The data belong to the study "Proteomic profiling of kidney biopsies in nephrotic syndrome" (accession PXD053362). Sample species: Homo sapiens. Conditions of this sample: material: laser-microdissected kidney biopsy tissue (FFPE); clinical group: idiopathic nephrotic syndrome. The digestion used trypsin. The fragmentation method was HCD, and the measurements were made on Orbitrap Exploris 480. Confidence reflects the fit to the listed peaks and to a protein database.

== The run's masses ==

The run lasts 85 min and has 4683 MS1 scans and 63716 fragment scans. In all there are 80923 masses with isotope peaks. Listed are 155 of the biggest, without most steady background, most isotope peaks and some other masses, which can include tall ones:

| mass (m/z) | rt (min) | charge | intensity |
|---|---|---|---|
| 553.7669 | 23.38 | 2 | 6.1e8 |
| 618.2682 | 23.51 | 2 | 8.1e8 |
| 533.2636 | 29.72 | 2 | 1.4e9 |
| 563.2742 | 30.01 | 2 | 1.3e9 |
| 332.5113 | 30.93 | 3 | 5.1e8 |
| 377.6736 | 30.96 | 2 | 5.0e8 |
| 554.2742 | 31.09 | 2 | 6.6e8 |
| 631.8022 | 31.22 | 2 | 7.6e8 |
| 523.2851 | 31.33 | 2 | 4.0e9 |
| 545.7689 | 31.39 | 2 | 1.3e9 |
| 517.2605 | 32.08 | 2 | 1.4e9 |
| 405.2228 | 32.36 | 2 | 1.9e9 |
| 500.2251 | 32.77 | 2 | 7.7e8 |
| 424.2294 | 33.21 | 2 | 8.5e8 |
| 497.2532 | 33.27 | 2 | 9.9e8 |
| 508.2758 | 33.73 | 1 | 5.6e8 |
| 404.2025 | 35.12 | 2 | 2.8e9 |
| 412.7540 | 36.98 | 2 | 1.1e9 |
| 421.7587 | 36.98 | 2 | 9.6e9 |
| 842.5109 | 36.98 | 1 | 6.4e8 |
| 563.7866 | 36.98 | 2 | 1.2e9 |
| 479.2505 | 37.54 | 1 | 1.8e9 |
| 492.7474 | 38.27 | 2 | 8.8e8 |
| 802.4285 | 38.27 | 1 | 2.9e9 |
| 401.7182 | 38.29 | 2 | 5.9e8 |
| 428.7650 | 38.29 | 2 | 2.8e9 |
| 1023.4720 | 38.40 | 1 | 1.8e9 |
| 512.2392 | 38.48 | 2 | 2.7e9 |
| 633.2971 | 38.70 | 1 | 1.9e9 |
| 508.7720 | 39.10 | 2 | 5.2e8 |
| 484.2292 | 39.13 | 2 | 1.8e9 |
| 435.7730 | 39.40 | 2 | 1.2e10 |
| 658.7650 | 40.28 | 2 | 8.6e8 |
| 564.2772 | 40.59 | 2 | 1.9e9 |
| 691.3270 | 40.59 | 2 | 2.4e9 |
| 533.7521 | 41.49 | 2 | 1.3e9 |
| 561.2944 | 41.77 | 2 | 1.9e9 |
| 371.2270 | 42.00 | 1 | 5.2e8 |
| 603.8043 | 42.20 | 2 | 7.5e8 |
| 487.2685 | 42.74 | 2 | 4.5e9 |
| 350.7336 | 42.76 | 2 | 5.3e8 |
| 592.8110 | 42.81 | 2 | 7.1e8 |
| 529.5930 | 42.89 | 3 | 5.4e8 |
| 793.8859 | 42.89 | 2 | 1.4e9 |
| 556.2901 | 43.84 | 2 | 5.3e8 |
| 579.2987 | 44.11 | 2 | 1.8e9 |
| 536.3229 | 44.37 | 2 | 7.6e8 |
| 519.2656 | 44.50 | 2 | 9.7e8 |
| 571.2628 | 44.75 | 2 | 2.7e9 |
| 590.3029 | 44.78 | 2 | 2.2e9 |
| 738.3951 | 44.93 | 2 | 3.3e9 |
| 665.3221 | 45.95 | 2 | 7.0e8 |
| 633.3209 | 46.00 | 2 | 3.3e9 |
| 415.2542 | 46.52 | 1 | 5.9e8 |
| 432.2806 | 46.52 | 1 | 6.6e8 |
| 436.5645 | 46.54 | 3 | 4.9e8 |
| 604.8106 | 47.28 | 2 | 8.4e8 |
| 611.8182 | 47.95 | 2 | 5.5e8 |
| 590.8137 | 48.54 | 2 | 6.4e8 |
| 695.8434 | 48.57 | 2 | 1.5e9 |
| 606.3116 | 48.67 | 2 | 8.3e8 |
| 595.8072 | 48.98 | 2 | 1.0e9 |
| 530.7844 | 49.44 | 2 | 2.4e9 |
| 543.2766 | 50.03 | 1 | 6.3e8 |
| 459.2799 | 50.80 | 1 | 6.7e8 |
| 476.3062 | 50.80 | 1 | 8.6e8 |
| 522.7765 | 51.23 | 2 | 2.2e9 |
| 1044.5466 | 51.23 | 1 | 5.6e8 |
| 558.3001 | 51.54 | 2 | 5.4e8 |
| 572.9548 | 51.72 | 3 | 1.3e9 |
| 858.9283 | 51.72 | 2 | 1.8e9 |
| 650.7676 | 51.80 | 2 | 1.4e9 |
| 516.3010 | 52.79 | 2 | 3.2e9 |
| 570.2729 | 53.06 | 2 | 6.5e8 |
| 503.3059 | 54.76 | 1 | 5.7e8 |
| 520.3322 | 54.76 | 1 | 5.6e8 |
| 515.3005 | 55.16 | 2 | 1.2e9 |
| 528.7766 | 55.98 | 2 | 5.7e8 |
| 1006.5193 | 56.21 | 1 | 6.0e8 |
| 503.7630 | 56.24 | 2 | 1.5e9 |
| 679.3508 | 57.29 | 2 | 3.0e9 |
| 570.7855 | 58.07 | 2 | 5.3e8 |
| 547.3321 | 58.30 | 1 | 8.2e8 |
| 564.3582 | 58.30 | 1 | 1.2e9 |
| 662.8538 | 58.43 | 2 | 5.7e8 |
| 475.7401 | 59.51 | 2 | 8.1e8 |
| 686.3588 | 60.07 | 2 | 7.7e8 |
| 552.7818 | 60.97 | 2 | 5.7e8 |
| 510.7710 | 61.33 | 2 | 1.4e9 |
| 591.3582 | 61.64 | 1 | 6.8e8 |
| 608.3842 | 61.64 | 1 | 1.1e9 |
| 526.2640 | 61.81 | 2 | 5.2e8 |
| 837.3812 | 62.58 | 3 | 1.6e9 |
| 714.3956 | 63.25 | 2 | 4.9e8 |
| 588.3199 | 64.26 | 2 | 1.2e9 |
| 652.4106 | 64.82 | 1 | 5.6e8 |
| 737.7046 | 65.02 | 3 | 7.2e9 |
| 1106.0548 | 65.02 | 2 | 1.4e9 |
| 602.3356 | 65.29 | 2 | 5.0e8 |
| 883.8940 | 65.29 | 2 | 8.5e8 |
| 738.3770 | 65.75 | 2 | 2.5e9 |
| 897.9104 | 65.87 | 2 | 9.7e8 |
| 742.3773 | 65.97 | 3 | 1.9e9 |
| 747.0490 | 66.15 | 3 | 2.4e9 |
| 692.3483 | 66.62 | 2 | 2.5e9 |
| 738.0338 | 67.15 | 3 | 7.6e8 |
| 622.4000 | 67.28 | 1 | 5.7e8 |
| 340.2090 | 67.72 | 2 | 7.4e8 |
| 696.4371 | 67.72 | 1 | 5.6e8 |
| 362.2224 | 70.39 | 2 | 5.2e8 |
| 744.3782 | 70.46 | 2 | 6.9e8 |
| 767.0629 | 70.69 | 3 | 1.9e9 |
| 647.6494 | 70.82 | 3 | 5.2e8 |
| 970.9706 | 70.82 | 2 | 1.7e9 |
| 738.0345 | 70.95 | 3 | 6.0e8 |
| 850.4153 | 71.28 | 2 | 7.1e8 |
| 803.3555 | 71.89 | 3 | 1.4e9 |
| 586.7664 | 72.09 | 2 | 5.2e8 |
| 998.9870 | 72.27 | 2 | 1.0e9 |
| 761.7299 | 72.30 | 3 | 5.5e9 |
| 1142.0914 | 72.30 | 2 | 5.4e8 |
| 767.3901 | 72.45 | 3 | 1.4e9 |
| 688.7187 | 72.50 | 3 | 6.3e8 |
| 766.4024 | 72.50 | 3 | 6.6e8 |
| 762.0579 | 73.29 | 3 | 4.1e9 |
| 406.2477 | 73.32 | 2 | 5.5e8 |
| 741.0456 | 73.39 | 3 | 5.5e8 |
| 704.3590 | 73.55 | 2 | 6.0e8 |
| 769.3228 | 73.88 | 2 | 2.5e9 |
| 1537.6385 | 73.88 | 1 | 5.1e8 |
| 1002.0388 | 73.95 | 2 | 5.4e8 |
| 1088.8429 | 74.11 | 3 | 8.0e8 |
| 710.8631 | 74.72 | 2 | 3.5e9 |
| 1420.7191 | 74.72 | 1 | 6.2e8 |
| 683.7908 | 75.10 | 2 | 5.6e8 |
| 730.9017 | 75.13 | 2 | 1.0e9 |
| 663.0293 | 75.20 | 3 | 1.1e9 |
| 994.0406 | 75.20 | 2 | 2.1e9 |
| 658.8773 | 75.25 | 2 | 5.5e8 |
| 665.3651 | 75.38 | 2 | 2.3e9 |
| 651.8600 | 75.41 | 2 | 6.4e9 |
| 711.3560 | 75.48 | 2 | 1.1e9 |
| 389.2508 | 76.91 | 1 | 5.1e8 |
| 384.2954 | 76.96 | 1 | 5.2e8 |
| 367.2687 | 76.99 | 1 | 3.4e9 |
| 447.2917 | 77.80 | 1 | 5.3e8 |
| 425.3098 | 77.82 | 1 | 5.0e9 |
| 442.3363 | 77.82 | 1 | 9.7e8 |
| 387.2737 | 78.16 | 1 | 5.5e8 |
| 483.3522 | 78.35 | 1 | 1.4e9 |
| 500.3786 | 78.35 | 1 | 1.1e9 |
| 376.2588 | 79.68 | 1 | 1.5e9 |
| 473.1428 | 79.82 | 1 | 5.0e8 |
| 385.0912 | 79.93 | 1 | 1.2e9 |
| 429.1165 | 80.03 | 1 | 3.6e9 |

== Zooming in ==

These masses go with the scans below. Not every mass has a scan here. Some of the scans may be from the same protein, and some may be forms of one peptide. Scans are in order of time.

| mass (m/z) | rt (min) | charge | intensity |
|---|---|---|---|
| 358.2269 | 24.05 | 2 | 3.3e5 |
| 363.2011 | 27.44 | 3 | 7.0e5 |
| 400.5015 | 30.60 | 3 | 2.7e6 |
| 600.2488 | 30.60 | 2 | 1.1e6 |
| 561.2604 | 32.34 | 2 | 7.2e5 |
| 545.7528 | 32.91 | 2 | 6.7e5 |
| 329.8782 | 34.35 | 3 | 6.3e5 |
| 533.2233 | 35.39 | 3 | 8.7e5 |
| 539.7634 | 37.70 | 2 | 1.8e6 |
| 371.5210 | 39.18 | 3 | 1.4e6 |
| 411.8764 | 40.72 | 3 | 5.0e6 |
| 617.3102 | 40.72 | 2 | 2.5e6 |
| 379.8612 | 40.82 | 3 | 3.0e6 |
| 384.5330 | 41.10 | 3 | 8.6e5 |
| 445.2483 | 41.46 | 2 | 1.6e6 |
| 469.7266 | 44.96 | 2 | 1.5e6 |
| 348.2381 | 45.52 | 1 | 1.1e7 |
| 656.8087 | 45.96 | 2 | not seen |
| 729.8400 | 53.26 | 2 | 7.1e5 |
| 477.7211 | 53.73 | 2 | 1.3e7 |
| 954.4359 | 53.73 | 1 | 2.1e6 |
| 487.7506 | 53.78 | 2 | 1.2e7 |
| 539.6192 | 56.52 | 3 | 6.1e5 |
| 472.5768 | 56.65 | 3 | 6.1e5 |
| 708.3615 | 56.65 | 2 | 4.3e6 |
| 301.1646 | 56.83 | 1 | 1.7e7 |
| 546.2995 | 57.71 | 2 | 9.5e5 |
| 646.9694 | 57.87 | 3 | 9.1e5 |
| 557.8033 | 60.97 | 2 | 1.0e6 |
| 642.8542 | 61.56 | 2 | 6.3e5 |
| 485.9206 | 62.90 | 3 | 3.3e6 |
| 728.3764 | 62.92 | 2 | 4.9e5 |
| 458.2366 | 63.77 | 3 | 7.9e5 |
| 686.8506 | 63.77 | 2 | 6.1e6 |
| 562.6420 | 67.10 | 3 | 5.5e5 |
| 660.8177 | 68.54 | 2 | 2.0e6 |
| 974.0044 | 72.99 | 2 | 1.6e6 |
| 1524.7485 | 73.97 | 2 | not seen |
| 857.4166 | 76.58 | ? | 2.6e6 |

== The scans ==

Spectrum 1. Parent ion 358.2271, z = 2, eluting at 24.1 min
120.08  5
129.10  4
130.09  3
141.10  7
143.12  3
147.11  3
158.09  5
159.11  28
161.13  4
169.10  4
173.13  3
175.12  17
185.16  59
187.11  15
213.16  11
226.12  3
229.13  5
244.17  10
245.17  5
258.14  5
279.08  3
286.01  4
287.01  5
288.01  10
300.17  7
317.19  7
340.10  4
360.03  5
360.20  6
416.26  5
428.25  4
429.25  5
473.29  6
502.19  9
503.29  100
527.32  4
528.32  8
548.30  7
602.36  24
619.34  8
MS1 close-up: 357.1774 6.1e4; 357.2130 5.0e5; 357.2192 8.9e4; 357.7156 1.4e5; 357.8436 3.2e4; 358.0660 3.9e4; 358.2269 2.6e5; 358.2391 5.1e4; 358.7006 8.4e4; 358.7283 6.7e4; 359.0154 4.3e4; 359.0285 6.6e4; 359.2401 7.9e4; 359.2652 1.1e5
Ion assignments: 175.12 (y1+), 317.19 (y3+), 416.26 (y4+), 503.29 (y5+), 602.36 (y6+), 213.16 (b2+), 158.09 (y1-NH3+), 229.13 (y2-NH3+), 300.17 (y3-NH3+), 185.16 (a2+), 159.11 (internal-VS-CO), 169.10 (internal-VS-H2O), 187.11 (internal-VS), 258.14 (internal-SVA)
Proposed peptide: IVSVAAR
Conf.: high
Runners-up: none in contention

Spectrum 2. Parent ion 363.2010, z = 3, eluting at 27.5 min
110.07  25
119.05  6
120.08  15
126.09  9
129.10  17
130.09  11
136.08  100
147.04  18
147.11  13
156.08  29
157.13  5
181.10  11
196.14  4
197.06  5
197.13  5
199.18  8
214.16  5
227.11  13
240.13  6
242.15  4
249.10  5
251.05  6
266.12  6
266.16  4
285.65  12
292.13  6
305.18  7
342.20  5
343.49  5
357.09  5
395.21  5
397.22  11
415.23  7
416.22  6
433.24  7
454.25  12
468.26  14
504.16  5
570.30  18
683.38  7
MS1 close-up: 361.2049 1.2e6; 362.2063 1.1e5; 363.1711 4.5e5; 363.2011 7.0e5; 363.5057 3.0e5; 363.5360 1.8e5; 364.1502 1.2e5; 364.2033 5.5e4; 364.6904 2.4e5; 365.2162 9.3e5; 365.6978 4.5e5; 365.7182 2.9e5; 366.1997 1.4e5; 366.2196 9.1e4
Ion assignments: 147.11 (y1+), 305.18 (y3+), 433.24 (y4+), 570.30 (y5+), 285.65 (y5++), 683.38 (y6+), 342.20 (y6++), 266.16 (y7+++), 292.13 (b2+), 129.10 (y1-H2O+), 130.09 (y1-NH3+), 415.23 (y4-H2O+), 416.22 (y4-NH3+), 454.25 (y8-NH3++), 214.16 (internal-QL-CO), 242.15 (internal-QL), 266.12 (internal-HQ), 110.07 (immonium H), 136.08 (immonium Y)
Proposed peptide: YQLIHQGTK
Conf.: high
Runners-up: none in contention

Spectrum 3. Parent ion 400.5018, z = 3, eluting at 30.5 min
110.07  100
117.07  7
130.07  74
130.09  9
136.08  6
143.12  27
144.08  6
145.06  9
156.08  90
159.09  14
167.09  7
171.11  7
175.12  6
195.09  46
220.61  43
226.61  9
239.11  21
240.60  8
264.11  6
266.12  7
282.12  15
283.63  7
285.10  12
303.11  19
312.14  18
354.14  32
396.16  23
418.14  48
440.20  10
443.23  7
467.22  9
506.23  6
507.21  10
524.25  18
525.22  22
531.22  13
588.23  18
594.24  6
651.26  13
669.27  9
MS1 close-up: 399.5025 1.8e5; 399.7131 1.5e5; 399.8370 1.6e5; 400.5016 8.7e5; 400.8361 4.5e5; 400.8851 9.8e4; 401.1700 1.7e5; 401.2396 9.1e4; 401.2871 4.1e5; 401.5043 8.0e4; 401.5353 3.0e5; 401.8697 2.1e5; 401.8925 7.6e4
Ion assignments: 156.08 (y1+), 303.11 (y2+), 418.14 (y3+), 531.22 (y4+), 266.12 (y4++), 195.09 (b2+), 282.12 (b3+), 525.22 (b5+), 669.27 (b7+), 239.11 (y2-CH4SO+), 285.10 (y2-H2O+), 354.14 (y3-CH4SO+), 467.22 (y4-CH4SO+), 524.25 (y5-CH4SO+), 264.11 (b3-H2O+), 507.21 (b5-H2O+), 594.24 (b6-H2O+), 651.26 (b7-H2O+), 167.09 (a2+), 117.07 (internal-GS-CO), 143.12 (internal-GL-CO), 145.06 (internal-GS), 171.11 (internal-GL), 110.07 (immonium H), 159.09 (immonium W)
Proposed peptide: HGSWGSGLDM[Oxidation]H
Conf.: high
Runners-up: none in contention

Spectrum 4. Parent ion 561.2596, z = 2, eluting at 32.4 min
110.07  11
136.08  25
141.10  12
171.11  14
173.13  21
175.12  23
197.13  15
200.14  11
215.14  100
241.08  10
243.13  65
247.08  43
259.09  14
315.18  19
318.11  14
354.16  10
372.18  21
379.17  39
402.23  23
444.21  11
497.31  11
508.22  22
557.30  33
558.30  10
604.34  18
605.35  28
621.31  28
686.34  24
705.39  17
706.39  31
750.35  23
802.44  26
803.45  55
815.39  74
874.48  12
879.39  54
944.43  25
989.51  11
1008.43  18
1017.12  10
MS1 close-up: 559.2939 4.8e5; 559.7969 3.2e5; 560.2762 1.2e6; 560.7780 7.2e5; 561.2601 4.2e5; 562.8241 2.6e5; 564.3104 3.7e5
Ion assignments: 175.12 (y1+), 379.17 (y3+), 508.22 (y4+), 621.31 (y5+), 750.35 (y6+), 879.39 (y7+), 1008.43 (y8+), 243.13 (b2+), 372.18 (b3+), 315.18 (y3-CH4SO+), 557.30 (y5-CH4SO+), 815.39 (y7-CH4SO+), 944.43 (y8-CH4SO+), 354.16 (b3-H2O+), 215.14 (a2+)
Proposed peptide: LEEELEGM[Oxidation]R
Conf.: high
Runners-up: none in contention

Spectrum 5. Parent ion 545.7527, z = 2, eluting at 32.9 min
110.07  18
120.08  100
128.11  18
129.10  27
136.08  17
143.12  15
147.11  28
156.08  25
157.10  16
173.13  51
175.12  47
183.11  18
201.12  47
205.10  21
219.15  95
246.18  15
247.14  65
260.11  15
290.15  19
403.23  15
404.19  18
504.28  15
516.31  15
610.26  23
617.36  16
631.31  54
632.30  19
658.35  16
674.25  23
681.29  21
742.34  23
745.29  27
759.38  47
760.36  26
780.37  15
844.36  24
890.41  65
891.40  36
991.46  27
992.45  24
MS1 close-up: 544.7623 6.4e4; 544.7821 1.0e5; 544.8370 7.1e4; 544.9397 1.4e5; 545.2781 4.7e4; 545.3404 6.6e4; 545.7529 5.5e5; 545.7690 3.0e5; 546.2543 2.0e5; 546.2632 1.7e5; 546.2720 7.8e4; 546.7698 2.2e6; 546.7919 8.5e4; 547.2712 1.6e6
Ion assignments: 156.08 (y1+), 674.25 (y6+), 745.29 (y7+), 844.36 (y8+), 247.14 (b2+), 610.26 (y6-CH4SO+), 219.15 (a2+), 110.07 (immonium H), 120.08 (immonium F)
Proposed peptide: FVVAAGENM[Oxidation]H
Conf.: medium
Runners-up: none in contention

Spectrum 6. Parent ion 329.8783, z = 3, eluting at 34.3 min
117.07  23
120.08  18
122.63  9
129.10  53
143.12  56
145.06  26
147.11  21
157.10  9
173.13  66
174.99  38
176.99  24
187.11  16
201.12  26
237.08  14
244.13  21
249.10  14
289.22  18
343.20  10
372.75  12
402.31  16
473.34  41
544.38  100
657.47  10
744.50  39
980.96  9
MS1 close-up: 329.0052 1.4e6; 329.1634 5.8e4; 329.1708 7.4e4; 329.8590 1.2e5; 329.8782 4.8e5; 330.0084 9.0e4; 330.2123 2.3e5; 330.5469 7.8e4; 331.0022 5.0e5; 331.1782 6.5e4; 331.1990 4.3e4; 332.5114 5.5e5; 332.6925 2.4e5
Ion assignments: 147.11 (y1+), 289.22 (y2+), 402.31 (y3+), 473.34 (y4+), 544.38 (y5+), 657.47 (y6+), 744.50 (y7+), 372.75 (y7++), 145.06 (b2+), 244.13 (b3+), 129.10 (y1-H2O+), 117.07 (a2+), 157.10 (internal-GV), 173.13 (internal-SL-CO), 187.11 (internal-VS), 201.12 (internal-SL), 343.20 (internal-SLAA)
Proposed peptide: SGVSLAALK[Methyl]K
Conf.: fairly high
Runners-up: none in contention

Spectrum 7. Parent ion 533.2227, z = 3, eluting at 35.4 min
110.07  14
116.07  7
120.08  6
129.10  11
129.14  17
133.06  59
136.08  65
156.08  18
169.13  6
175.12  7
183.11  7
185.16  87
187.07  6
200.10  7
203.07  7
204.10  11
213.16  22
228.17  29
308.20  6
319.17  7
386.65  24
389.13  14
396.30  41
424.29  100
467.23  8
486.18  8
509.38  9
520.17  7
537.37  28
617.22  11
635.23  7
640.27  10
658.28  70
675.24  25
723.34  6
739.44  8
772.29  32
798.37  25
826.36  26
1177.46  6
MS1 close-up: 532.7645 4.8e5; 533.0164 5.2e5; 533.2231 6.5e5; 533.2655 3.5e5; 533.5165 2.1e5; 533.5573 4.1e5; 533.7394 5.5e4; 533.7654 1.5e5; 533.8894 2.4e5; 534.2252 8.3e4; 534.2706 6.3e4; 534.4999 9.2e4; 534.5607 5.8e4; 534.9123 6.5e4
Ion assignments: 156.08 (y1+), 675.24 (y5+), 772.29 (y6+), 386.65 (y6++), 658.28 (b6+), 826.36 (b8+), 640.27 (b6-H2O+), 798.37 (a8+), 389.13 (internal-PC[Carbamidomethyl]M), 486.18 (internal-PPC[Carbamidomethyl]M), 520.17 (internal-PC[Carbamidomethyl]MM), 617.22 (internal-PPC[Carbamidomethyl]MM), 110.07 (immonium H)
Proposed peptide: ERDEAGPAPPC[Carbamidomethyl]MMH
Conf.: fairly high
Runners-up: none in contention

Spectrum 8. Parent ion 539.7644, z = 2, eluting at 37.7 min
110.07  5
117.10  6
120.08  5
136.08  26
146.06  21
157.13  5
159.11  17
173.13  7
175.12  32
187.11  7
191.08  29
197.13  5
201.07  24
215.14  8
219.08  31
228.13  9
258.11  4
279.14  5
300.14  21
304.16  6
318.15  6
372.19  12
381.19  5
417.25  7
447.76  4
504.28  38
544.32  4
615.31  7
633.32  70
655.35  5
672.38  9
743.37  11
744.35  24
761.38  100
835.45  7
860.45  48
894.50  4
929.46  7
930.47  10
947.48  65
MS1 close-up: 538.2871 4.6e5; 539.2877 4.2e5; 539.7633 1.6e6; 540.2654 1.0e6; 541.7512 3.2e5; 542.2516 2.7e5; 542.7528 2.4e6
Ion assignments: 175.12 (y1+), 304.16 (y2+), 417.25 (y3+), 504.28 (y4+), 633.32 (y5+), 761.38 (y6+), 381.19 (y6++), 860.45 (y7+), 947.48 (y8+), 219.08 (b2+), 318.15 (b3+), 615.31 (y5-H2O+), 743.37 (y6-H2O+), 744.35 (y6-NH3+), 372.19 (y6-H2O++), 201.07 (b2-H2O+), 300.14 (b3-H2O+), 191.08 (a2+), 159.11 (internal-SV-CO), 187.11 (internal-SV), 228.13 (internal-VQ), 258.11 (internal-QE)
Proposed peptide: MSVQESLER
Conf.: high
Runners-up: none in contention

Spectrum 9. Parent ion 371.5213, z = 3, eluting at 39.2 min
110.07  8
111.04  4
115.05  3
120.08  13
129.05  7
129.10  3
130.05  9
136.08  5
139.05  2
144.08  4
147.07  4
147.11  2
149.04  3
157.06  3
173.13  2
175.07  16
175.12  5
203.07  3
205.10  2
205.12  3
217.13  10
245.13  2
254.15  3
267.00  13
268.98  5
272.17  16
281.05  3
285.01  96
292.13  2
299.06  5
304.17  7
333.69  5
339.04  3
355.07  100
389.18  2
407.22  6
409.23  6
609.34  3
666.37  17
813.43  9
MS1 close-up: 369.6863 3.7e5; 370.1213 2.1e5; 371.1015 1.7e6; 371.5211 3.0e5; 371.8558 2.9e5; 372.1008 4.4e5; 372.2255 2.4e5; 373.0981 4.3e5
Ion assignments: 175.12 (y1+), 272.17 (y2+), 409.23 (y3+), 205.12 (y3++), 609.34 (y5+), 666.37 (y6+), 333.69 (y6++), 813.43 (y7+), 407.22 (y7++), 304.17 (y8+++), 203.07 (b2+), 175.07 (a2+), 292.13 (internal-FGS), 389.18 (internal-SPFG), 110.07 (immonium H), 120.08 (immonium F)
Proposed peptide: DSPFGSIHPR
Conf.: high
Runners-up: none in contention

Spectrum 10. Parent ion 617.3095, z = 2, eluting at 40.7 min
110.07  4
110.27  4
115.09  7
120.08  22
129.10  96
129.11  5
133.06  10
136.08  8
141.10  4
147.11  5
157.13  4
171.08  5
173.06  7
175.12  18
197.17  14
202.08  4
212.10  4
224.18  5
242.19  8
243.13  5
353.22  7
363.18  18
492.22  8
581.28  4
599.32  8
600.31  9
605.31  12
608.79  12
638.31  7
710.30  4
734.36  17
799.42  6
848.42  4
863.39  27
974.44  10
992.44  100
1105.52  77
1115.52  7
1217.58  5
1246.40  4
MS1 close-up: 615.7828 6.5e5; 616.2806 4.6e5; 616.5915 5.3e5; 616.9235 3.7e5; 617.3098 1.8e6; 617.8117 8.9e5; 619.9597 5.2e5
Ion assignments: 175.12 (y1+), 363.18 (y3+), 492.22 (y4+), 605.31 (y5+), 734.36 (y6+), 863.39 (y7+), 992.44 (y8+), 1105.52 (y9+), 242.19 (b2+), 224.18 (b2-H2O+), 353.22 (b3-H2O+), 608.79 (p-NH3++), 243.13 (internal-LE), 129.11 (immonium R)
Proposed peptide: KLEEELEGMR
Conf.: high
Runners-up: none in contention

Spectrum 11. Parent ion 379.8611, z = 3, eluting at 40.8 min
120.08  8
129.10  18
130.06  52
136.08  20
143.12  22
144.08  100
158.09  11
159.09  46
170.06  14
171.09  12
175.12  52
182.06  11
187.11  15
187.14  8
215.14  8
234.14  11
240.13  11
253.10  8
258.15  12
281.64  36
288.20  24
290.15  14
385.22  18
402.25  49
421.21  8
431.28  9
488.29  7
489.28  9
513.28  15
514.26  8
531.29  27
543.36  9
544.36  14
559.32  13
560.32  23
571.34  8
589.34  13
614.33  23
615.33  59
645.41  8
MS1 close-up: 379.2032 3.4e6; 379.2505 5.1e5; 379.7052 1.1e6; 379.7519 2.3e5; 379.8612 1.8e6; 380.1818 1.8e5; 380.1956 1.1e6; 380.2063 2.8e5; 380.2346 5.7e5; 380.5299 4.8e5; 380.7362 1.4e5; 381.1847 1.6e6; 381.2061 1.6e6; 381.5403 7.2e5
Ion assignments: 175.12 (y1+), 288.20 (y2+), 402.25 (y3+), 531.29 (y4+), 258.15 (b2+), 421.21 (b3+), 158.09 (y1-NH3+), 385.22 (y3-NH3+), 513.28 (y4-H2O+), 514.26 (y4-NH3+), 240.13 (b2-H2O+), 136.08 (immonium Y), 159.09 (immonium W)
Proposed peptide: KEYWENLR
Conf.: high
Runners-up: none in contention

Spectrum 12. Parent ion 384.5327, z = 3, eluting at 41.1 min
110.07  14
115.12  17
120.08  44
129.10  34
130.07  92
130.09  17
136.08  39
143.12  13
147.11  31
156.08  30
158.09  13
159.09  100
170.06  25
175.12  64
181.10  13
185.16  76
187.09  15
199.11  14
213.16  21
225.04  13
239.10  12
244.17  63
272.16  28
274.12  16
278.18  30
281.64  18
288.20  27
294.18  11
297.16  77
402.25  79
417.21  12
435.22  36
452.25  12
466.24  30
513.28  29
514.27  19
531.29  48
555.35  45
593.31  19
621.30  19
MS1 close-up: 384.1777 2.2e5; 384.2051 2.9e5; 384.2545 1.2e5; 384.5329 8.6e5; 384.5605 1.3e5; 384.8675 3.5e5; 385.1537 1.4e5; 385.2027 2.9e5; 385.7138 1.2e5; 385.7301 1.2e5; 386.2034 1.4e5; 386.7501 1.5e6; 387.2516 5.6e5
Ion assignments: 175.12 (y1+), 288.20 (y2+), 402.25 (y3+), 531.29 (y4+), 272.16 (b2+), 435.22 (b3+), 621.30 (b4+), 158.09 (y1-NH3+), 513.28 (y4-H2O+), 514.27 (y4-NH3+), 417.21 (b3-H2O+), 115.12 (a1+), 244.17 (a2+), 593.31 (a4+), 136.08 (immonium Y), 159.09 (immonium W)
Proposed peptide: K[Methyl]EYWENLR
Conf.: low
Runners-up: KE[Methyl]YWENLR (low)

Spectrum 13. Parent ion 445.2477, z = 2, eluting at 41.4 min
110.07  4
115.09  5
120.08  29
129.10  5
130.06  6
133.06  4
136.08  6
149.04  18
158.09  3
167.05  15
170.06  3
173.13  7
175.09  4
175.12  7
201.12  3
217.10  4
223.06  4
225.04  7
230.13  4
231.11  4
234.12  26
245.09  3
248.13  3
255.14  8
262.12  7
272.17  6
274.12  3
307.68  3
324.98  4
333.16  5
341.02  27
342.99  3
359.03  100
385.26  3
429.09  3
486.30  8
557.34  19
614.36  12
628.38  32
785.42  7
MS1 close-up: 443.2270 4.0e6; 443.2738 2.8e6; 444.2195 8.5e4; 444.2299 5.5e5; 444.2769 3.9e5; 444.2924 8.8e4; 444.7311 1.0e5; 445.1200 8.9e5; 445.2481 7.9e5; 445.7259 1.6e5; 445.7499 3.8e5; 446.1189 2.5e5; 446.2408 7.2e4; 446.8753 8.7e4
Ion assignments: 175.12 (y1+), 272.17 (y2+), 385.26 (y3+), 486.30 (y4+), 557.34 (y5+), 628.38 (y6+), 262.12 (b2+), 333.16 (b3+), 158.09 (y1-NH3+), 255.14 (y2-NH3+), 245.09 (b2-NH3+), 234.12 (a2+), 120.08 (immonium F)
Proposed peptide: NFAATIPR
Conf.: high
Runners-up: none in contention

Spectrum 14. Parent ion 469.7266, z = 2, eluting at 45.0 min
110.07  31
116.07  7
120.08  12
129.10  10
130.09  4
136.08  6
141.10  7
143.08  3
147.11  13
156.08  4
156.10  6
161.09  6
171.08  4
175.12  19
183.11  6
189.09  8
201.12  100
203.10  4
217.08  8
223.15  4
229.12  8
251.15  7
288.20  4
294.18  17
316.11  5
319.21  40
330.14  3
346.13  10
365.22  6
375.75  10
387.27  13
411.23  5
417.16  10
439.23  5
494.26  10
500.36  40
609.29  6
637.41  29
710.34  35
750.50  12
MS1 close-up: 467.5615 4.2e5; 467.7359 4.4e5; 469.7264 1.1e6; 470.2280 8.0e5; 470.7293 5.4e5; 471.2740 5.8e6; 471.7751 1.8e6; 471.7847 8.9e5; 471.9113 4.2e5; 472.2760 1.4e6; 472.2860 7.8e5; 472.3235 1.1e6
Ion assignments: 147.11 (y1+), 294.18 (y2+), 365.22 (y3+), 494.26 (y4+), 609.29 (y5+), 710.34 (y6+), 229.12 (b2+), 129.10 (y1-H2O+), 130.09 (y1-NH3+), 201.12 (a2+), 316.11 (internal-DEA), 346.13 (internal-TDE), 417.16 (internal-TDEA), 120.08 (immonium F)
Proposed peptide: DITDEAFK
Conf.: high
Runners-up: none in contention

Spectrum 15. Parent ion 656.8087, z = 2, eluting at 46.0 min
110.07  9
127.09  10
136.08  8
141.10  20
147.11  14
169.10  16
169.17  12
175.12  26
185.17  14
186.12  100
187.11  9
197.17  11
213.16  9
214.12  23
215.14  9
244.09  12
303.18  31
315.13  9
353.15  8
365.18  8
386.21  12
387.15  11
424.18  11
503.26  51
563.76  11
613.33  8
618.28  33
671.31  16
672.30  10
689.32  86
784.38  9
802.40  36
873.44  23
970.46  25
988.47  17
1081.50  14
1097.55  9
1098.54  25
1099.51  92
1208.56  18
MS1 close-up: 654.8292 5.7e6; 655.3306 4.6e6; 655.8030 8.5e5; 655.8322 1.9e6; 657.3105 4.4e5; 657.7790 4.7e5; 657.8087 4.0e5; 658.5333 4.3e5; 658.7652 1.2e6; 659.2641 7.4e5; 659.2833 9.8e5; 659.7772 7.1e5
Ion assignments: 175.12 (y1+), 303.18 (y2+), 503.26 (y4+), 618.28 (y5+), 689.32 (y6+), 802.40 (y7+), 873.44 (y8+), 988.47 (y9+), 1099.51 (y10+), 214.12 (b2+), 671.31 (y6-H2O+), 672.30 (y6-NH3+), 970.46 (y9-H2O+), 1081.50 (y10-H2O+), 186.12 (a2+), 387.15 (internal-ADAE)
Proposed peptide: NVQ[Ammonia-loss]DAIADAEQR
Conf.: fairly high
Runners-up: none in contention

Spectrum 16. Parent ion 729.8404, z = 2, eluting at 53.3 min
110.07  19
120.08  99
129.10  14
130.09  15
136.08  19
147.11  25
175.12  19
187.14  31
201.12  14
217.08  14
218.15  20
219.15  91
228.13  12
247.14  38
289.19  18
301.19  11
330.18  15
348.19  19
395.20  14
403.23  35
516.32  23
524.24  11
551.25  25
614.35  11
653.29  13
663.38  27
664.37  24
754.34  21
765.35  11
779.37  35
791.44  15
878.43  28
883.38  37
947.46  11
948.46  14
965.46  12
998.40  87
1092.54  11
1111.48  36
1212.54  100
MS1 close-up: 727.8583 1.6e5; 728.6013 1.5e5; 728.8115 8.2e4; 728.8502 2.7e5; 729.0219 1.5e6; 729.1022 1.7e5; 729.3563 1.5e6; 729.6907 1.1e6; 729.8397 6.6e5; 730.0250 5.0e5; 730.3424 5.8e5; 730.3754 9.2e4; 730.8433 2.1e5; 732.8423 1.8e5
Ion assignments: 175.12 (y1+), 395.20 (y3+), 524.24 (y4+), 653.29 (y5+), 754.34 (y6+), 883.38 (y7+), 998.40 (y8+), 1111.48 (y9+), 1212.54 (y10+), 247.14 (b2+), 348.19 (b3+), 330.18 (b3-H2O+), 219.15 (a2+), 201.12 (internal-VT), 120.08 (immonium F), 136.08 (immonium Y)
Proposed peptide: FVTLDETEEGYR
Conf.: high
Runners-up: none in contention

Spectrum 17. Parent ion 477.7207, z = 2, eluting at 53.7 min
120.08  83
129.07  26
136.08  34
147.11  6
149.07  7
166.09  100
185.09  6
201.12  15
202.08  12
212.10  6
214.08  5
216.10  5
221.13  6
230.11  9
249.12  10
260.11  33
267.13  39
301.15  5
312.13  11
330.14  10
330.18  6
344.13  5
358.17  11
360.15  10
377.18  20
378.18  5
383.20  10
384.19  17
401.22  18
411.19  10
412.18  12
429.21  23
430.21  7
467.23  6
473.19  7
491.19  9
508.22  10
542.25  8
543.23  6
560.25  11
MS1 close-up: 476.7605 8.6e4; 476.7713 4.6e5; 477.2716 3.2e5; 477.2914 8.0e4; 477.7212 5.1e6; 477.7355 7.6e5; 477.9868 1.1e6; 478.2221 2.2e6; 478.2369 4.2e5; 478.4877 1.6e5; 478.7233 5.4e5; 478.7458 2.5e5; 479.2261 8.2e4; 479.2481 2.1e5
Ion assignments: 166.09 (y1+), 267.13 (y2+), 129.07 (b2+), 216.10 (b3+), 330.14 (b4+), 429.21 (b5+), 560.25 (b6+), 249.12 (y2-H2O+), 377.18 (y3-H2O+), 508.22 (y4-H2O+), 312.13 (b4-H2O+), 411.19 (b5-H2O+), 412.18 (b5-NH3+), 543.23 (b6-NH3+), 401.22 (a5+), 202.08 (internal-SN), 212.10 (internal-QT-H2O), 230.11 (internal-QT), 260.11 (internal-MQ), 301.15 (internal-SNV), 358.17 (internal-GSNV), 120.08 (immonium F)
Proposed peptide: AGSNVMQTF
Conf.: high
Runners-up: none in contention

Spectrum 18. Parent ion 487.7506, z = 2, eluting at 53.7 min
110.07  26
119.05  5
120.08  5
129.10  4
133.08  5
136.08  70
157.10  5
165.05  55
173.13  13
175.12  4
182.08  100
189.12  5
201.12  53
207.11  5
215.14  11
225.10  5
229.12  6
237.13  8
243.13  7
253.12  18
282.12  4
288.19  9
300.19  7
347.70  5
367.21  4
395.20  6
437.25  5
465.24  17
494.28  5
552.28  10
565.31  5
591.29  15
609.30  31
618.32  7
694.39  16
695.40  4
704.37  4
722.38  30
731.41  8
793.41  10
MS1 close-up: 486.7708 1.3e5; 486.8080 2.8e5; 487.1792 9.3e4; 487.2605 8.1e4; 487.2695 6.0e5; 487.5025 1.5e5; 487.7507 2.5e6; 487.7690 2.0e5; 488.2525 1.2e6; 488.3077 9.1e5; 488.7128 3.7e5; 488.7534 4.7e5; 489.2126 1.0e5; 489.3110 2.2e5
Ion assignments: 182.08 (y1+), 253.12 (y2+), 229.12 (b2+), 465.24 (b4+), 552.28 (b5+), 609.30 (b6+), 722.38 (b7+), 793.41 (b8+), 591.29 (b6-H2O+), 704.37 (b7-H2O+), 201.12 (a2+), 300.19 (a3+), 437.25 (a4+), 694.39 (a7+), 225.10 (internal-HS), 237.13 (internal-VH), 282.12 (internal-HSG), 395.20 (internal-HSGL), 110.07 (immonium H), 136.08 (immonium Y)
Proposed peptide: DIVHSGLAY
Conf.: high
Runners-up: none in contention

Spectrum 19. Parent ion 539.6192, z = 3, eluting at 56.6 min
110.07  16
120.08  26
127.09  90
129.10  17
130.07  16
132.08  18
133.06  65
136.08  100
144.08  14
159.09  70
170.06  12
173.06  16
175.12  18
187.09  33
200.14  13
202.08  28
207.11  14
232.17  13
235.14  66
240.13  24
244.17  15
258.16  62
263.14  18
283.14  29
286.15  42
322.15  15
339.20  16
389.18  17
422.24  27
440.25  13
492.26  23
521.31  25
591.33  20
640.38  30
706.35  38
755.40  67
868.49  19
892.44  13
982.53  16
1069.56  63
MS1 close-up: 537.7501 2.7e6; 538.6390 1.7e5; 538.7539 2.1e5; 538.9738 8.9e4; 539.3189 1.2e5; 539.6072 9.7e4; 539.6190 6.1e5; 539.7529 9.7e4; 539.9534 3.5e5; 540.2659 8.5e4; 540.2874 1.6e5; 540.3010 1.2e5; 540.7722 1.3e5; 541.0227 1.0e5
Ion assignments: no ion series assigned
Proposed peptide: no confident match

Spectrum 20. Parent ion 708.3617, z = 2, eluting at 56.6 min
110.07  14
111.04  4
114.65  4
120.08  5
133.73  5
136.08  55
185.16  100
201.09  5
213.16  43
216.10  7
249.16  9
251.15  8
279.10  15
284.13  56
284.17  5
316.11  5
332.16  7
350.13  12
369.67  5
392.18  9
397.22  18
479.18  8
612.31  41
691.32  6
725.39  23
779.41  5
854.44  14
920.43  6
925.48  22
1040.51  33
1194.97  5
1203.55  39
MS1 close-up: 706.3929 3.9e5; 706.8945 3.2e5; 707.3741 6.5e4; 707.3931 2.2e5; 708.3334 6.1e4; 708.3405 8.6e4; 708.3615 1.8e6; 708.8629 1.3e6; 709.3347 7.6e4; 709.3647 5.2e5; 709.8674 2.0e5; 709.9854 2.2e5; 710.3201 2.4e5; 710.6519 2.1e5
Ion assignments: 284.13 (y2+), 397.22 (y3+), 612.31 (y5+), 725.39 (y6+), 854.44 (y7+), 925.48 (y8+), 1040.51 (y9+), 1203.55 (y10+), 213.16 (b2+), 691.32 (b6+), 185.16 (a2+), 201.09 (internal-AE), 216.10 (internal-SQ), 251.15 (internal-IH), 279.10 (internal-YD), 316.11 (internal-DAE), 350.13 (internal-YDA), 392.18 (internal-LYD), 479.18 (internal-YDAE), 110.07 (immonium H), 136.08 (immonium Y)
Proposed peptide: VLYDAEISQIHQ
Conf.: high
Runners-up: none in contention

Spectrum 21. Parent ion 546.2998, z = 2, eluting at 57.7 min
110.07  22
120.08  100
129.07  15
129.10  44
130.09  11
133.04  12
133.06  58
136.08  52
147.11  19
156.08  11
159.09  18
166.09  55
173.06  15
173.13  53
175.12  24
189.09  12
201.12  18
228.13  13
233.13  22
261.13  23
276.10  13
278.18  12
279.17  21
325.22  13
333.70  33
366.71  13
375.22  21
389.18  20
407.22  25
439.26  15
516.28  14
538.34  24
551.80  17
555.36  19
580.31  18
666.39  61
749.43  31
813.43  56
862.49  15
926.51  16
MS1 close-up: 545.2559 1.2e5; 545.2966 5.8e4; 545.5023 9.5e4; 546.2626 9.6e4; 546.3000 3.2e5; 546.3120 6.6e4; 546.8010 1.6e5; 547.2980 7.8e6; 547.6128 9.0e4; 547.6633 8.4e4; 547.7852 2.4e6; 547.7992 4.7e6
Ion assignments: 166.09 (y1+), 279.17 (y2+), 325.22 (b3+), 439.26 (b4+), 666.39 (b6+), 333.70 (b6++), 813.43 (b7+), 407.22 (b7++), 926.51 (b8+), 749.43 (b7-CH4SO+), 389.18 (internal-QM[Oxidation]L), 120.08 (immonium F)
Proposed peptide: KPVNVQM[Oxidation]LF
Conf.: high
Runners-up: none in contention

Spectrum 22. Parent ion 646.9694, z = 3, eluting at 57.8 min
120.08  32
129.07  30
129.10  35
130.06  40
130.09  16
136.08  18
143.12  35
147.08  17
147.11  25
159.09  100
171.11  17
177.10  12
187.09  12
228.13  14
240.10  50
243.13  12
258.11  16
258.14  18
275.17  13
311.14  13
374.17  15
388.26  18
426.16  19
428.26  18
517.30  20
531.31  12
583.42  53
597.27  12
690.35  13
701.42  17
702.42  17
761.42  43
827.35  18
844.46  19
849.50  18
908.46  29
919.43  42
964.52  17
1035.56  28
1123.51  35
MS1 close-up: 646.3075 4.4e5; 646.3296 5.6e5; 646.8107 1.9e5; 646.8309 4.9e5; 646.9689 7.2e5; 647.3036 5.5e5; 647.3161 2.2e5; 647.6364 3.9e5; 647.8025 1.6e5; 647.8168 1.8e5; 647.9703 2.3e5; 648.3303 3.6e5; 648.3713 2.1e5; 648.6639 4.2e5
Ion assignments: 147.11 (y1+), 275.17 (y2+), 388.26 (y3+), 517.30 (y4+), 761.42 (y6+), 908.46 (y7+), 129.10 (y1-H2O+), 130.09 (y1-NH3+), 258.14 (y2-NH3+), 844.46 (y7-CH4SO+), 597.27 (b5-H2O+), 827.35 (b7-H2O+), 374.17 (internal-LME), 159.09 (immonium W)
Proposed peptide: ENDKQETWM[Oxidation]LMELQK
Conf.: fairly high
Runners-up: none in contention
Likely also present: AVGFGGDFDGVPR, charge 2, m/z 647.31; its peaks: 171.11 (b2+), 228.13 (b3+), 428.26 (y4+), 690.35 (y6+), 919.43 (y9+)

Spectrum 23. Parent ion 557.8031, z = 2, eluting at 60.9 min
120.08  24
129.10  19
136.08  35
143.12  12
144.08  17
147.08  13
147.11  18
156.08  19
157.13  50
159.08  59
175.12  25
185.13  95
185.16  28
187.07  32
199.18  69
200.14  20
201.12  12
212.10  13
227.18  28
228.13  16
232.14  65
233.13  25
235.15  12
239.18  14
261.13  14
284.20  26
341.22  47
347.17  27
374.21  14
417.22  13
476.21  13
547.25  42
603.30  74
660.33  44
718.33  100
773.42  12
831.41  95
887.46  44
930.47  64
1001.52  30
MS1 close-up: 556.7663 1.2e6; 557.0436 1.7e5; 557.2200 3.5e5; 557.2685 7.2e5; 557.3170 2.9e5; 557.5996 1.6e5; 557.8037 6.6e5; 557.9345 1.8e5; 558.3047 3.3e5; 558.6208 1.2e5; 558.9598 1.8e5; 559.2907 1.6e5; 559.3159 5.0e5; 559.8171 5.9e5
Ion assignments: 175.12 (y1+), 417.22 (y3+), 603.30 (y4+), 718.33 (y5+), 831.41 (y6+), 930.47 (y7+), 1001.52 (y8+), 185.13 (b2+), 284.20 (b3+), 157.13 (a2+)
Proposed peptide: LAVLDWNQR
Conf.: high
Runners-up: none in contention

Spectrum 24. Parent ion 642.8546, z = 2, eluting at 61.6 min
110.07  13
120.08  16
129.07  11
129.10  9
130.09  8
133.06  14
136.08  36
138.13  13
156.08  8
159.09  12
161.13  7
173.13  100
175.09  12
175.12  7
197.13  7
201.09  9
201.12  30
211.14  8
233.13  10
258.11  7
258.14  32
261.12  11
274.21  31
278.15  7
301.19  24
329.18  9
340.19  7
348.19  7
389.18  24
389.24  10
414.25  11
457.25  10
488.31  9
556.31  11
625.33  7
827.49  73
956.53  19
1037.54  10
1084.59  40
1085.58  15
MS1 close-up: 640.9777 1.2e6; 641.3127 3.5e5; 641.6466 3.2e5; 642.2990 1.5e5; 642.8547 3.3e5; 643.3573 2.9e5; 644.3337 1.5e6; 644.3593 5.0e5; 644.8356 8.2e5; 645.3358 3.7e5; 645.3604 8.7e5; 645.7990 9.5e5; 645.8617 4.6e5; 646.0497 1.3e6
Ion assignments: no ion series assigned
Proposed peptide: no peptide assigned

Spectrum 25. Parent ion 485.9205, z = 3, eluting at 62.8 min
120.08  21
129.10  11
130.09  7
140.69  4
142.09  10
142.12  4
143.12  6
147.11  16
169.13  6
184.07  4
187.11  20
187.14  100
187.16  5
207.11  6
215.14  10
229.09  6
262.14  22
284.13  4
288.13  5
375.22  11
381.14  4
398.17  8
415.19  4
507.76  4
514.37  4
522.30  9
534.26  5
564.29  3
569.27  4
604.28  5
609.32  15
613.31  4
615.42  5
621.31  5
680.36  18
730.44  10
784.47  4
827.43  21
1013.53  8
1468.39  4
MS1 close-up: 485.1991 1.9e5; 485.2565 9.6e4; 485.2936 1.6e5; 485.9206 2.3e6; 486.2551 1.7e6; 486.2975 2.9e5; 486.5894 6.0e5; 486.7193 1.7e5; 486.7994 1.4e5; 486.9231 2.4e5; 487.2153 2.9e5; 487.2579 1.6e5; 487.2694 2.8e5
Ion assignments: 147.11 (y1+), 262.14 (y2+), 375.22 (y3+), 522.30 (y4+), 609.32 (y5+), 680.36 (y6+), 827.43 (y7+), 1013.53 (y8+), 564.29 (y9++), 621.31 (y10++), 215.14 (b2+), 129.10 (y1-H2O+), 130.09 (y1-NH3+), 187.14 (a2+), 229.09 (internal-NN), 415.19 (internal-NNK[Carboxymethyl]), 120.08 (immonium F)
Proposed peptide: TLNNK[Carboxymethyl]FASFIDK
Conf.: medium
Runners-up: none in contention

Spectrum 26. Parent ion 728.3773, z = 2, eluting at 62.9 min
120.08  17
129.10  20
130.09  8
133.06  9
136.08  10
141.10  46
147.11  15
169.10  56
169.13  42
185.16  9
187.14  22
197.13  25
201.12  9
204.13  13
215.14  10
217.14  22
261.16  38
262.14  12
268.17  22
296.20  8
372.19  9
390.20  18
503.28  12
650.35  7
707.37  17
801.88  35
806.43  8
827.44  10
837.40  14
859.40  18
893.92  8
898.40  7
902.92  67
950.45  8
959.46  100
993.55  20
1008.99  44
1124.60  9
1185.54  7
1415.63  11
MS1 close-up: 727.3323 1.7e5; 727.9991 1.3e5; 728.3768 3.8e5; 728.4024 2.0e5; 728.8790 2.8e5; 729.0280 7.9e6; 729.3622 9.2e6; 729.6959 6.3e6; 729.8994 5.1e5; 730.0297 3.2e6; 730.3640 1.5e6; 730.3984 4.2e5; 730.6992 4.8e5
Ion assignments: 147.11 (y1+), 262.14 (y2+), 827.44 (y7+), 215.14 (b2+), 129.10 (y1-H2O+), 130.09 (y1-NH3+), 197.13 (b2-H2O+), 187.14 (a2+), 120.08 (immonium F)
Proposed peptide: TLNNK[Carboxymethyl]FASFIDK
Conf.: very low
Runners-up: none in contention

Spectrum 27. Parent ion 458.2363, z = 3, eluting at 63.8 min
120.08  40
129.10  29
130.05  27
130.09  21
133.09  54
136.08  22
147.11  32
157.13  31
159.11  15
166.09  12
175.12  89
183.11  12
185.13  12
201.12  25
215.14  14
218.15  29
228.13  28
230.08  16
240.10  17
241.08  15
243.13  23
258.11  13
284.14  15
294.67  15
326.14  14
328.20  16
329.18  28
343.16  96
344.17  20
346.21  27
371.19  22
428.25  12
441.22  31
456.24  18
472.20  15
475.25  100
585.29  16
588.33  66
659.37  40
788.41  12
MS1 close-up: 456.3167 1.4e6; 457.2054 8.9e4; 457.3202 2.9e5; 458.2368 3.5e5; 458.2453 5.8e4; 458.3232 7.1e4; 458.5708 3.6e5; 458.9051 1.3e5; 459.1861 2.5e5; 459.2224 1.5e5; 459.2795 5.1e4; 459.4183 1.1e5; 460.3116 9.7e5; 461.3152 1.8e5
Ion assignments: 147.11 (y1+), 218.15 (y2+), 346.21 (y3+), 475.25 (y4+), 588.33 (y5+), 294.67 (y5++), 659.37 (y6+), 788.41 (y7+), 228.13 (b2+), 343.16 (b3+), 456.24 (b4+), 585.29 (b5+), 129.10 (y1-H2O+), 130.09 (y1-NH3+), 201.12 (y2-NH3+), 328.20 (y3-H2O+), 329.18 (y3-NH3+), 326.14 (b3-NH3+), 428.25 (a4+), 157.13 (internal-AL-CO), 185.13 (internal-AL), 215.14 (internal-LE-CO), 230.08 (internal-ND), 243.13 (internal-LE), 258.11 (internal-Q[Deamidated]Q), 371.19 (internal-LQ[Deamidated]Q), 472.20 (internal-NDLE)
Proposed peptide: LNDLEEALQ[Deamidated]QAK
Conf.: high
Runners-up: none in contention

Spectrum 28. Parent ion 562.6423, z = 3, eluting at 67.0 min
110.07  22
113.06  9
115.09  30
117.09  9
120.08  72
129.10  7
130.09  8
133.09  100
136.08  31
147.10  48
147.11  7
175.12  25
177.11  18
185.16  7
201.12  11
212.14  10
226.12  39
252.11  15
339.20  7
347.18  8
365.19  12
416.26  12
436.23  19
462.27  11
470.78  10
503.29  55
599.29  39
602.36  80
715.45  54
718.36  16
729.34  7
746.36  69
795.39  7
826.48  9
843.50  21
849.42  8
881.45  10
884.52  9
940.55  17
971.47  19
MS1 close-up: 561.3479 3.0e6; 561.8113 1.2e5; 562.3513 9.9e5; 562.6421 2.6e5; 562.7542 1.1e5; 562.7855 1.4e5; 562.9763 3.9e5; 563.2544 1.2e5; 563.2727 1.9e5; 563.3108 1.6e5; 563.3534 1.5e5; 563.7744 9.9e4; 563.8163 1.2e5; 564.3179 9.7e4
Compared with scan 1, the neutral mass is about 970.47 Da heavier. Recurring here: that scan's y1+, y4+, y5+ and y6+.
Ion assignments: 175.12 (y1+), 416.26 (y4+), 503.29 (y5+), 602.36 (y6+), 715.45 (y7+), 843.50 (y8+), 940.55 (y9+), 470.78 (y9++), 252.11 (b2+), 365.19 (b3+), 436.23 (b4+), 599.29 (b5+), 746.36 (b6+), 971.47 (b8+), 826.48 (y8-NH3+), 462.27 (y9-NH3++), 347.18 (b3-H2O+), 729.34 (b6-NH3+), 718.36 (a6+), 226.12 (internal-PQ), 339.20 (internal-PQI), 110.07 (immonium H), 120.08 (immonium F), 136.08 (immonium Y)
Proposed peptide: HNIAYFPQIVSVAAR
Conf.: high
Runners-up: none in contention

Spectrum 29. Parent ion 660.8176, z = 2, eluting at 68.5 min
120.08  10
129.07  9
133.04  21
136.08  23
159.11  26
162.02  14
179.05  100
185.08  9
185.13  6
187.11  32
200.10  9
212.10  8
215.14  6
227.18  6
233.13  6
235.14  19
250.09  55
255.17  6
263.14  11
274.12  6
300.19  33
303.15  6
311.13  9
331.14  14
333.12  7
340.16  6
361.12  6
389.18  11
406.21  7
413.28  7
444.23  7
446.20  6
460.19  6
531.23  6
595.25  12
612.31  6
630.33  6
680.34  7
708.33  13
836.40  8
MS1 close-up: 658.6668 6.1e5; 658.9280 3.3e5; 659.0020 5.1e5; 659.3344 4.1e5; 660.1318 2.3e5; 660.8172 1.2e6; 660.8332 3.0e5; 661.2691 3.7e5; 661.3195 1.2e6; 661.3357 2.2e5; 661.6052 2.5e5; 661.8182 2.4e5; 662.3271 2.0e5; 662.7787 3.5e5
Ion assignments: 179.05 (y1+), 250.09 (y2+), 187.11 (b2+), 300.19 (b3+), 413.28 (b4+), 630.33 (b6+), 361.12 (y3-NH3+), 612.31 (b6-H2O+), 159.11 (a2+), 200.10 (internal-AQ), 227.18 (internal-LL), 274.12 (internal-LC[Carbamidomethyl]), 331.14 (internal-LC[Carbamidomethyl]G), 444.23 (internal-LLC[Carbamidomethyl]G), 460.19 (internal-C[Carbamidomethyl]GIE), 133.04 (immonium C(cam))
Proposed peptide: SVLLC[Carbamidomethyl]GIEAQAC[Carbamidomethyl]
Conf.: high
Runners-up: none in contention

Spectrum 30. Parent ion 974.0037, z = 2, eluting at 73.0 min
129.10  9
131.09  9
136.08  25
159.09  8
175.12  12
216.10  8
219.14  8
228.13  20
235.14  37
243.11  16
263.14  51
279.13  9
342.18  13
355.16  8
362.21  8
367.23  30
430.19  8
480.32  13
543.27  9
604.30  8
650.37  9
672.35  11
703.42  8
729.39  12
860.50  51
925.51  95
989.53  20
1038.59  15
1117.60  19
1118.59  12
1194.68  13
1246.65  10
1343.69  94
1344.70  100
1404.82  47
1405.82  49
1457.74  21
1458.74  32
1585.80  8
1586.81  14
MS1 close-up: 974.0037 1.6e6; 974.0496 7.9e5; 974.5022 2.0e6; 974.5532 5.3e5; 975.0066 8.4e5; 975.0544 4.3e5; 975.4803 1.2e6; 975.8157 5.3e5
Ion assignments: 175.12 (y1+), 650.37 (y5+), 860.50 (y7+), 989.53 (y8+), 1117.60 (y9+), 1246.65 (y10+), 1343.69 (y11+), 672.35 (y11++), 1457.74 (y12+), 1585.80 (y13+), 263.14 (b2+), 362.21 (b3+), 604.30 (b5+), 235.14 (a2+), 216.10 (internal-SQ), 228.13 (internal-VQ), 243.11 (internal-QN), 342.18 (internal-VQN), 355.16 (internal-PEQ), 136.08 (immonium Y), 1344.70 (y11+ 13C), 1458.74 (y12+ 13C), 1586.81 (y13+ 13C)
Proposed peptide: YVVQNPEQEPLSQFLR
Conf.: high
Runners-up: none in contention

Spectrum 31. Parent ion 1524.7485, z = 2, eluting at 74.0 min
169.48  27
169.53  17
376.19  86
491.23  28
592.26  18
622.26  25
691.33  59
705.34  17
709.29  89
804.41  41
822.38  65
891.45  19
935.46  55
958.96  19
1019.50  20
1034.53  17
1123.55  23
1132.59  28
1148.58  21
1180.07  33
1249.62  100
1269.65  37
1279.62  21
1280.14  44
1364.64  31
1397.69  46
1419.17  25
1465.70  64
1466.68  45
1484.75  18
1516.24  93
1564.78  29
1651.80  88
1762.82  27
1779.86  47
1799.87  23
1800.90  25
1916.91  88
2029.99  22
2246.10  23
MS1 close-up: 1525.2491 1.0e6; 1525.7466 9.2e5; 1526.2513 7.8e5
Compared with scan 20, the neutral mass is about 1632.77 Da heavier. Shared peaks include scan 20's b6+. Shifted by that mass: scan 20's y2+ to 1916.91 (y17+ here), y3+ to 2029.99 (y18+ here).
Ion assignments: 376.19 (y3+), 491.23 (y4+), 622.26 (y5+), 709.29 (y6+), 822.38 (y7+), 935.46 (y8+), 1034.53 (y9+), 1148.58 (y10+), 1249.62 (y11+), 1364.64 (y12+), 1465.70 (y13+), 1564.78 (y14+), 1651.80 (y15+), 1779.86 (y16+), 1916.91 (y17+), 958.96 (y17++), 2029.99 (y18+), 691.33 (b6+), 804.41 (b7+), 891.45 (b8+), 1019.50 (b9+), 1132.59 (b10+), 1269.65 (b11+), 1397.69 (b12+), 1484.75 (b13+), 1799.87 (b16+), 1279.62 (b23++), 1762.82 (y16-NH3+), 1466.68 (y26-NH3++), 1516.24 (p-NH3++)
Proposed peptide: VLYDAEISQIHQSVTDTNVILSMDNSR
Conf.: high
Runners-up: none in contention

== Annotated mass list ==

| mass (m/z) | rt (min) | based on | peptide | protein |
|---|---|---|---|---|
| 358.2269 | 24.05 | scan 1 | IVSVAAR | ISOC2 (or a close relative) |
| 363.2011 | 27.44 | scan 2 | YQLIHQGTK | GPI |
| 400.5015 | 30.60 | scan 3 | HGSWGSGLDM[Oxidation]H | BHMT (or a close relative) |
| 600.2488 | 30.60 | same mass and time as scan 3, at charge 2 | HGSWGSGLDM[Oxidation]H | BHMT (or a close relative) |
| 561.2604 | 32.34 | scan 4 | LEEELEGM[Oxidation]R | DSP |
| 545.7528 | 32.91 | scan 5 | FVVAAGENM[Oxidation]H (uncertain) | TMT1A, if the peptide is right |
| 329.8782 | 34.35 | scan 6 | SGVSLAALK[Methyl]K | H1-4 (or a close relative) |
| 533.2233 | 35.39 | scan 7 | ERDEAGPAPPC[Carbamidomethyl]MMH | TINAGL1 |
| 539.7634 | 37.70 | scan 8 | MSVQESLER | GLUD1 |
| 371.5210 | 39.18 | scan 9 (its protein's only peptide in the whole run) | DSPFGSIHPR | SIAE (rests on one peptide) |
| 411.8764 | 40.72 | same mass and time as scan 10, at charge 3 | KLEEELEGMR | DSP |
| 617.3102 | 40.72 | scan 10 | KLEEELEGMR | DSP |
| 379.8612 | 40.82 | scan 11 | KEYWENLR | BHMT |
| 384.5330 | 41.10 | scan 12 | K[Methyl]EYWENLR (site uncertain) | BHMT |
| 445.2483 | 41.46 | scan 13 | NFAATIPR | PAH |
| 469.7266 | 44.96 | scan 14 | DITDEAFK | FTCD |
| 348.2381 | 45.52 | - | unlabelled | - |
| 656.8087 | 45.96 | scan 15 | NVQ[Ammonia-loss]DAIADAEQR | KRT2 (or a close relative), a contaminant |
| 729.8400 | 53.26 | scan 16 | FVTLDETEEGYR | CPT1A |
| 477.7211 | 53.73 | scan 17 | AGSNVMQTF | BHMT (or a close relative) |
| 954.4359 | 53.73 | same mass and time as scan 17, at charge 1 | AGSNVMQTF | BHMT (or a close relative) |
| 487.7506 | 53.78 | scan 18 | DIVHSGLAY | GLUD1 |
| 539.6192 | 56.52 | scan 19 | unlabelled | - |
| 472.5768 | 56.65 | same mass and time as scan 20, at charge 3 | VLYDAEISQIHQ | KRT2 (or a close relative), a contaminant |
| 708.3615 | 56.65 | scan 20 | VLYDAEISQIHQ | KRT2 (or a close relative), a contaminant |
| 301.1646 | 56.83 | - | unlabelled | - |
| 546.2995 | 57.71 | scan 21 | KPVNVQM[Oxidation]LF | TGM3 |
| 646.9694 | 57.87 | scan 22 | ENDKQETWM[Oxidation]LMELQK | DSP |
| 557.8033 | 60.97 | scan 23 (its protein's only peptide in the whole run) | LAVLDWNQR | SAT2 (rests on one peptide) |
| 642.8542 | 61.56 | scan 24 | unlabelled | - |
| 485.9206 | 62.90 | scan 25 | TLNNK[Carboxymethyl]FASFIDK (uncertain) | KRT2 (or a close relative), a contaminant, if the peptide is right |
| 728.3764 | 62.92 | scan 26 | TLNNK[Carboxymethyl]FASFIDK (only a guess) | KRT2 (or a close relative), a contaminant, if the peptide is right |
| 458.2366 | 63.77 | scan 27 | LNDLEEALQ[Deamidated]QAK | KRT2 (or a close relative), a contaminant |
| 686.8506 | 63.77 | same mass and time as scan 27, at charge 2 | LNDLEEALQ[Deamidated]QAK | KRT2 (or a close relative), a contaminant |
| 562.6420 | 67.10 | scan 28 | HNIAYFPQIVSVAAR | ISOC2 |
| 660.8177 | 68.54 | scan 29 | SVLLC[Carbamidomethyl]GIEAQAC[Carbamidomethyl] | ISOC2 |
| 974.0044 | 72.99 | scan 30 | YVVQNPEQEPLSQFLR | POF1B |
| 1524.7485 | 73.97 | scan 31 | VLYDAEISQIHQSVTDTNVILSMDNSR | KRT2 (or a close relative), a contaminant |
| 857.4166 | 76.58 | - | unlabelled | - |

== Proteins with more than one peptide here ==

- Scans 1, 28 and 29: 3 peptides of Isochorismatase domain-containing protein 2 (ISOC2, Q96AB3). These scans cover residues 29-43 and 103-114 of its 205 residues. 1 of the peptides could also come from a close relative.
- Scans 3, 11, 12 and 17: 3 peptides of Betaine--homocysteine S-methyltransferase 1 (BHMT, Q93088). These scans cover residues 66-74, 328-338 and 349-356 of its 406 residues. 2 of the peptides could also come from a close relative.
- Scans 4, 10 and 22: 3 peptides of Desmoplakin (DSP, P15924). These scans cover residues 660-674 and 1593-1602 of its 2871 residues.
- Scans 8 and 18: 2 peptides of Glutamate dehydrogenase 1, mitochondrial (GLUD1, P00367). These scans cover residues 468-476 and 504-512 of its 558 residues.
- Scans 15, 20, 27 and 31: 4 peptides of Keratin, type II cytoskeletal 2 epidermal (KRT2, P35908), a common contaminant. These scans cover residues 315-341, 419-430 and 442-453 of its 639 residues. Scans 25 and 26 may belong here too.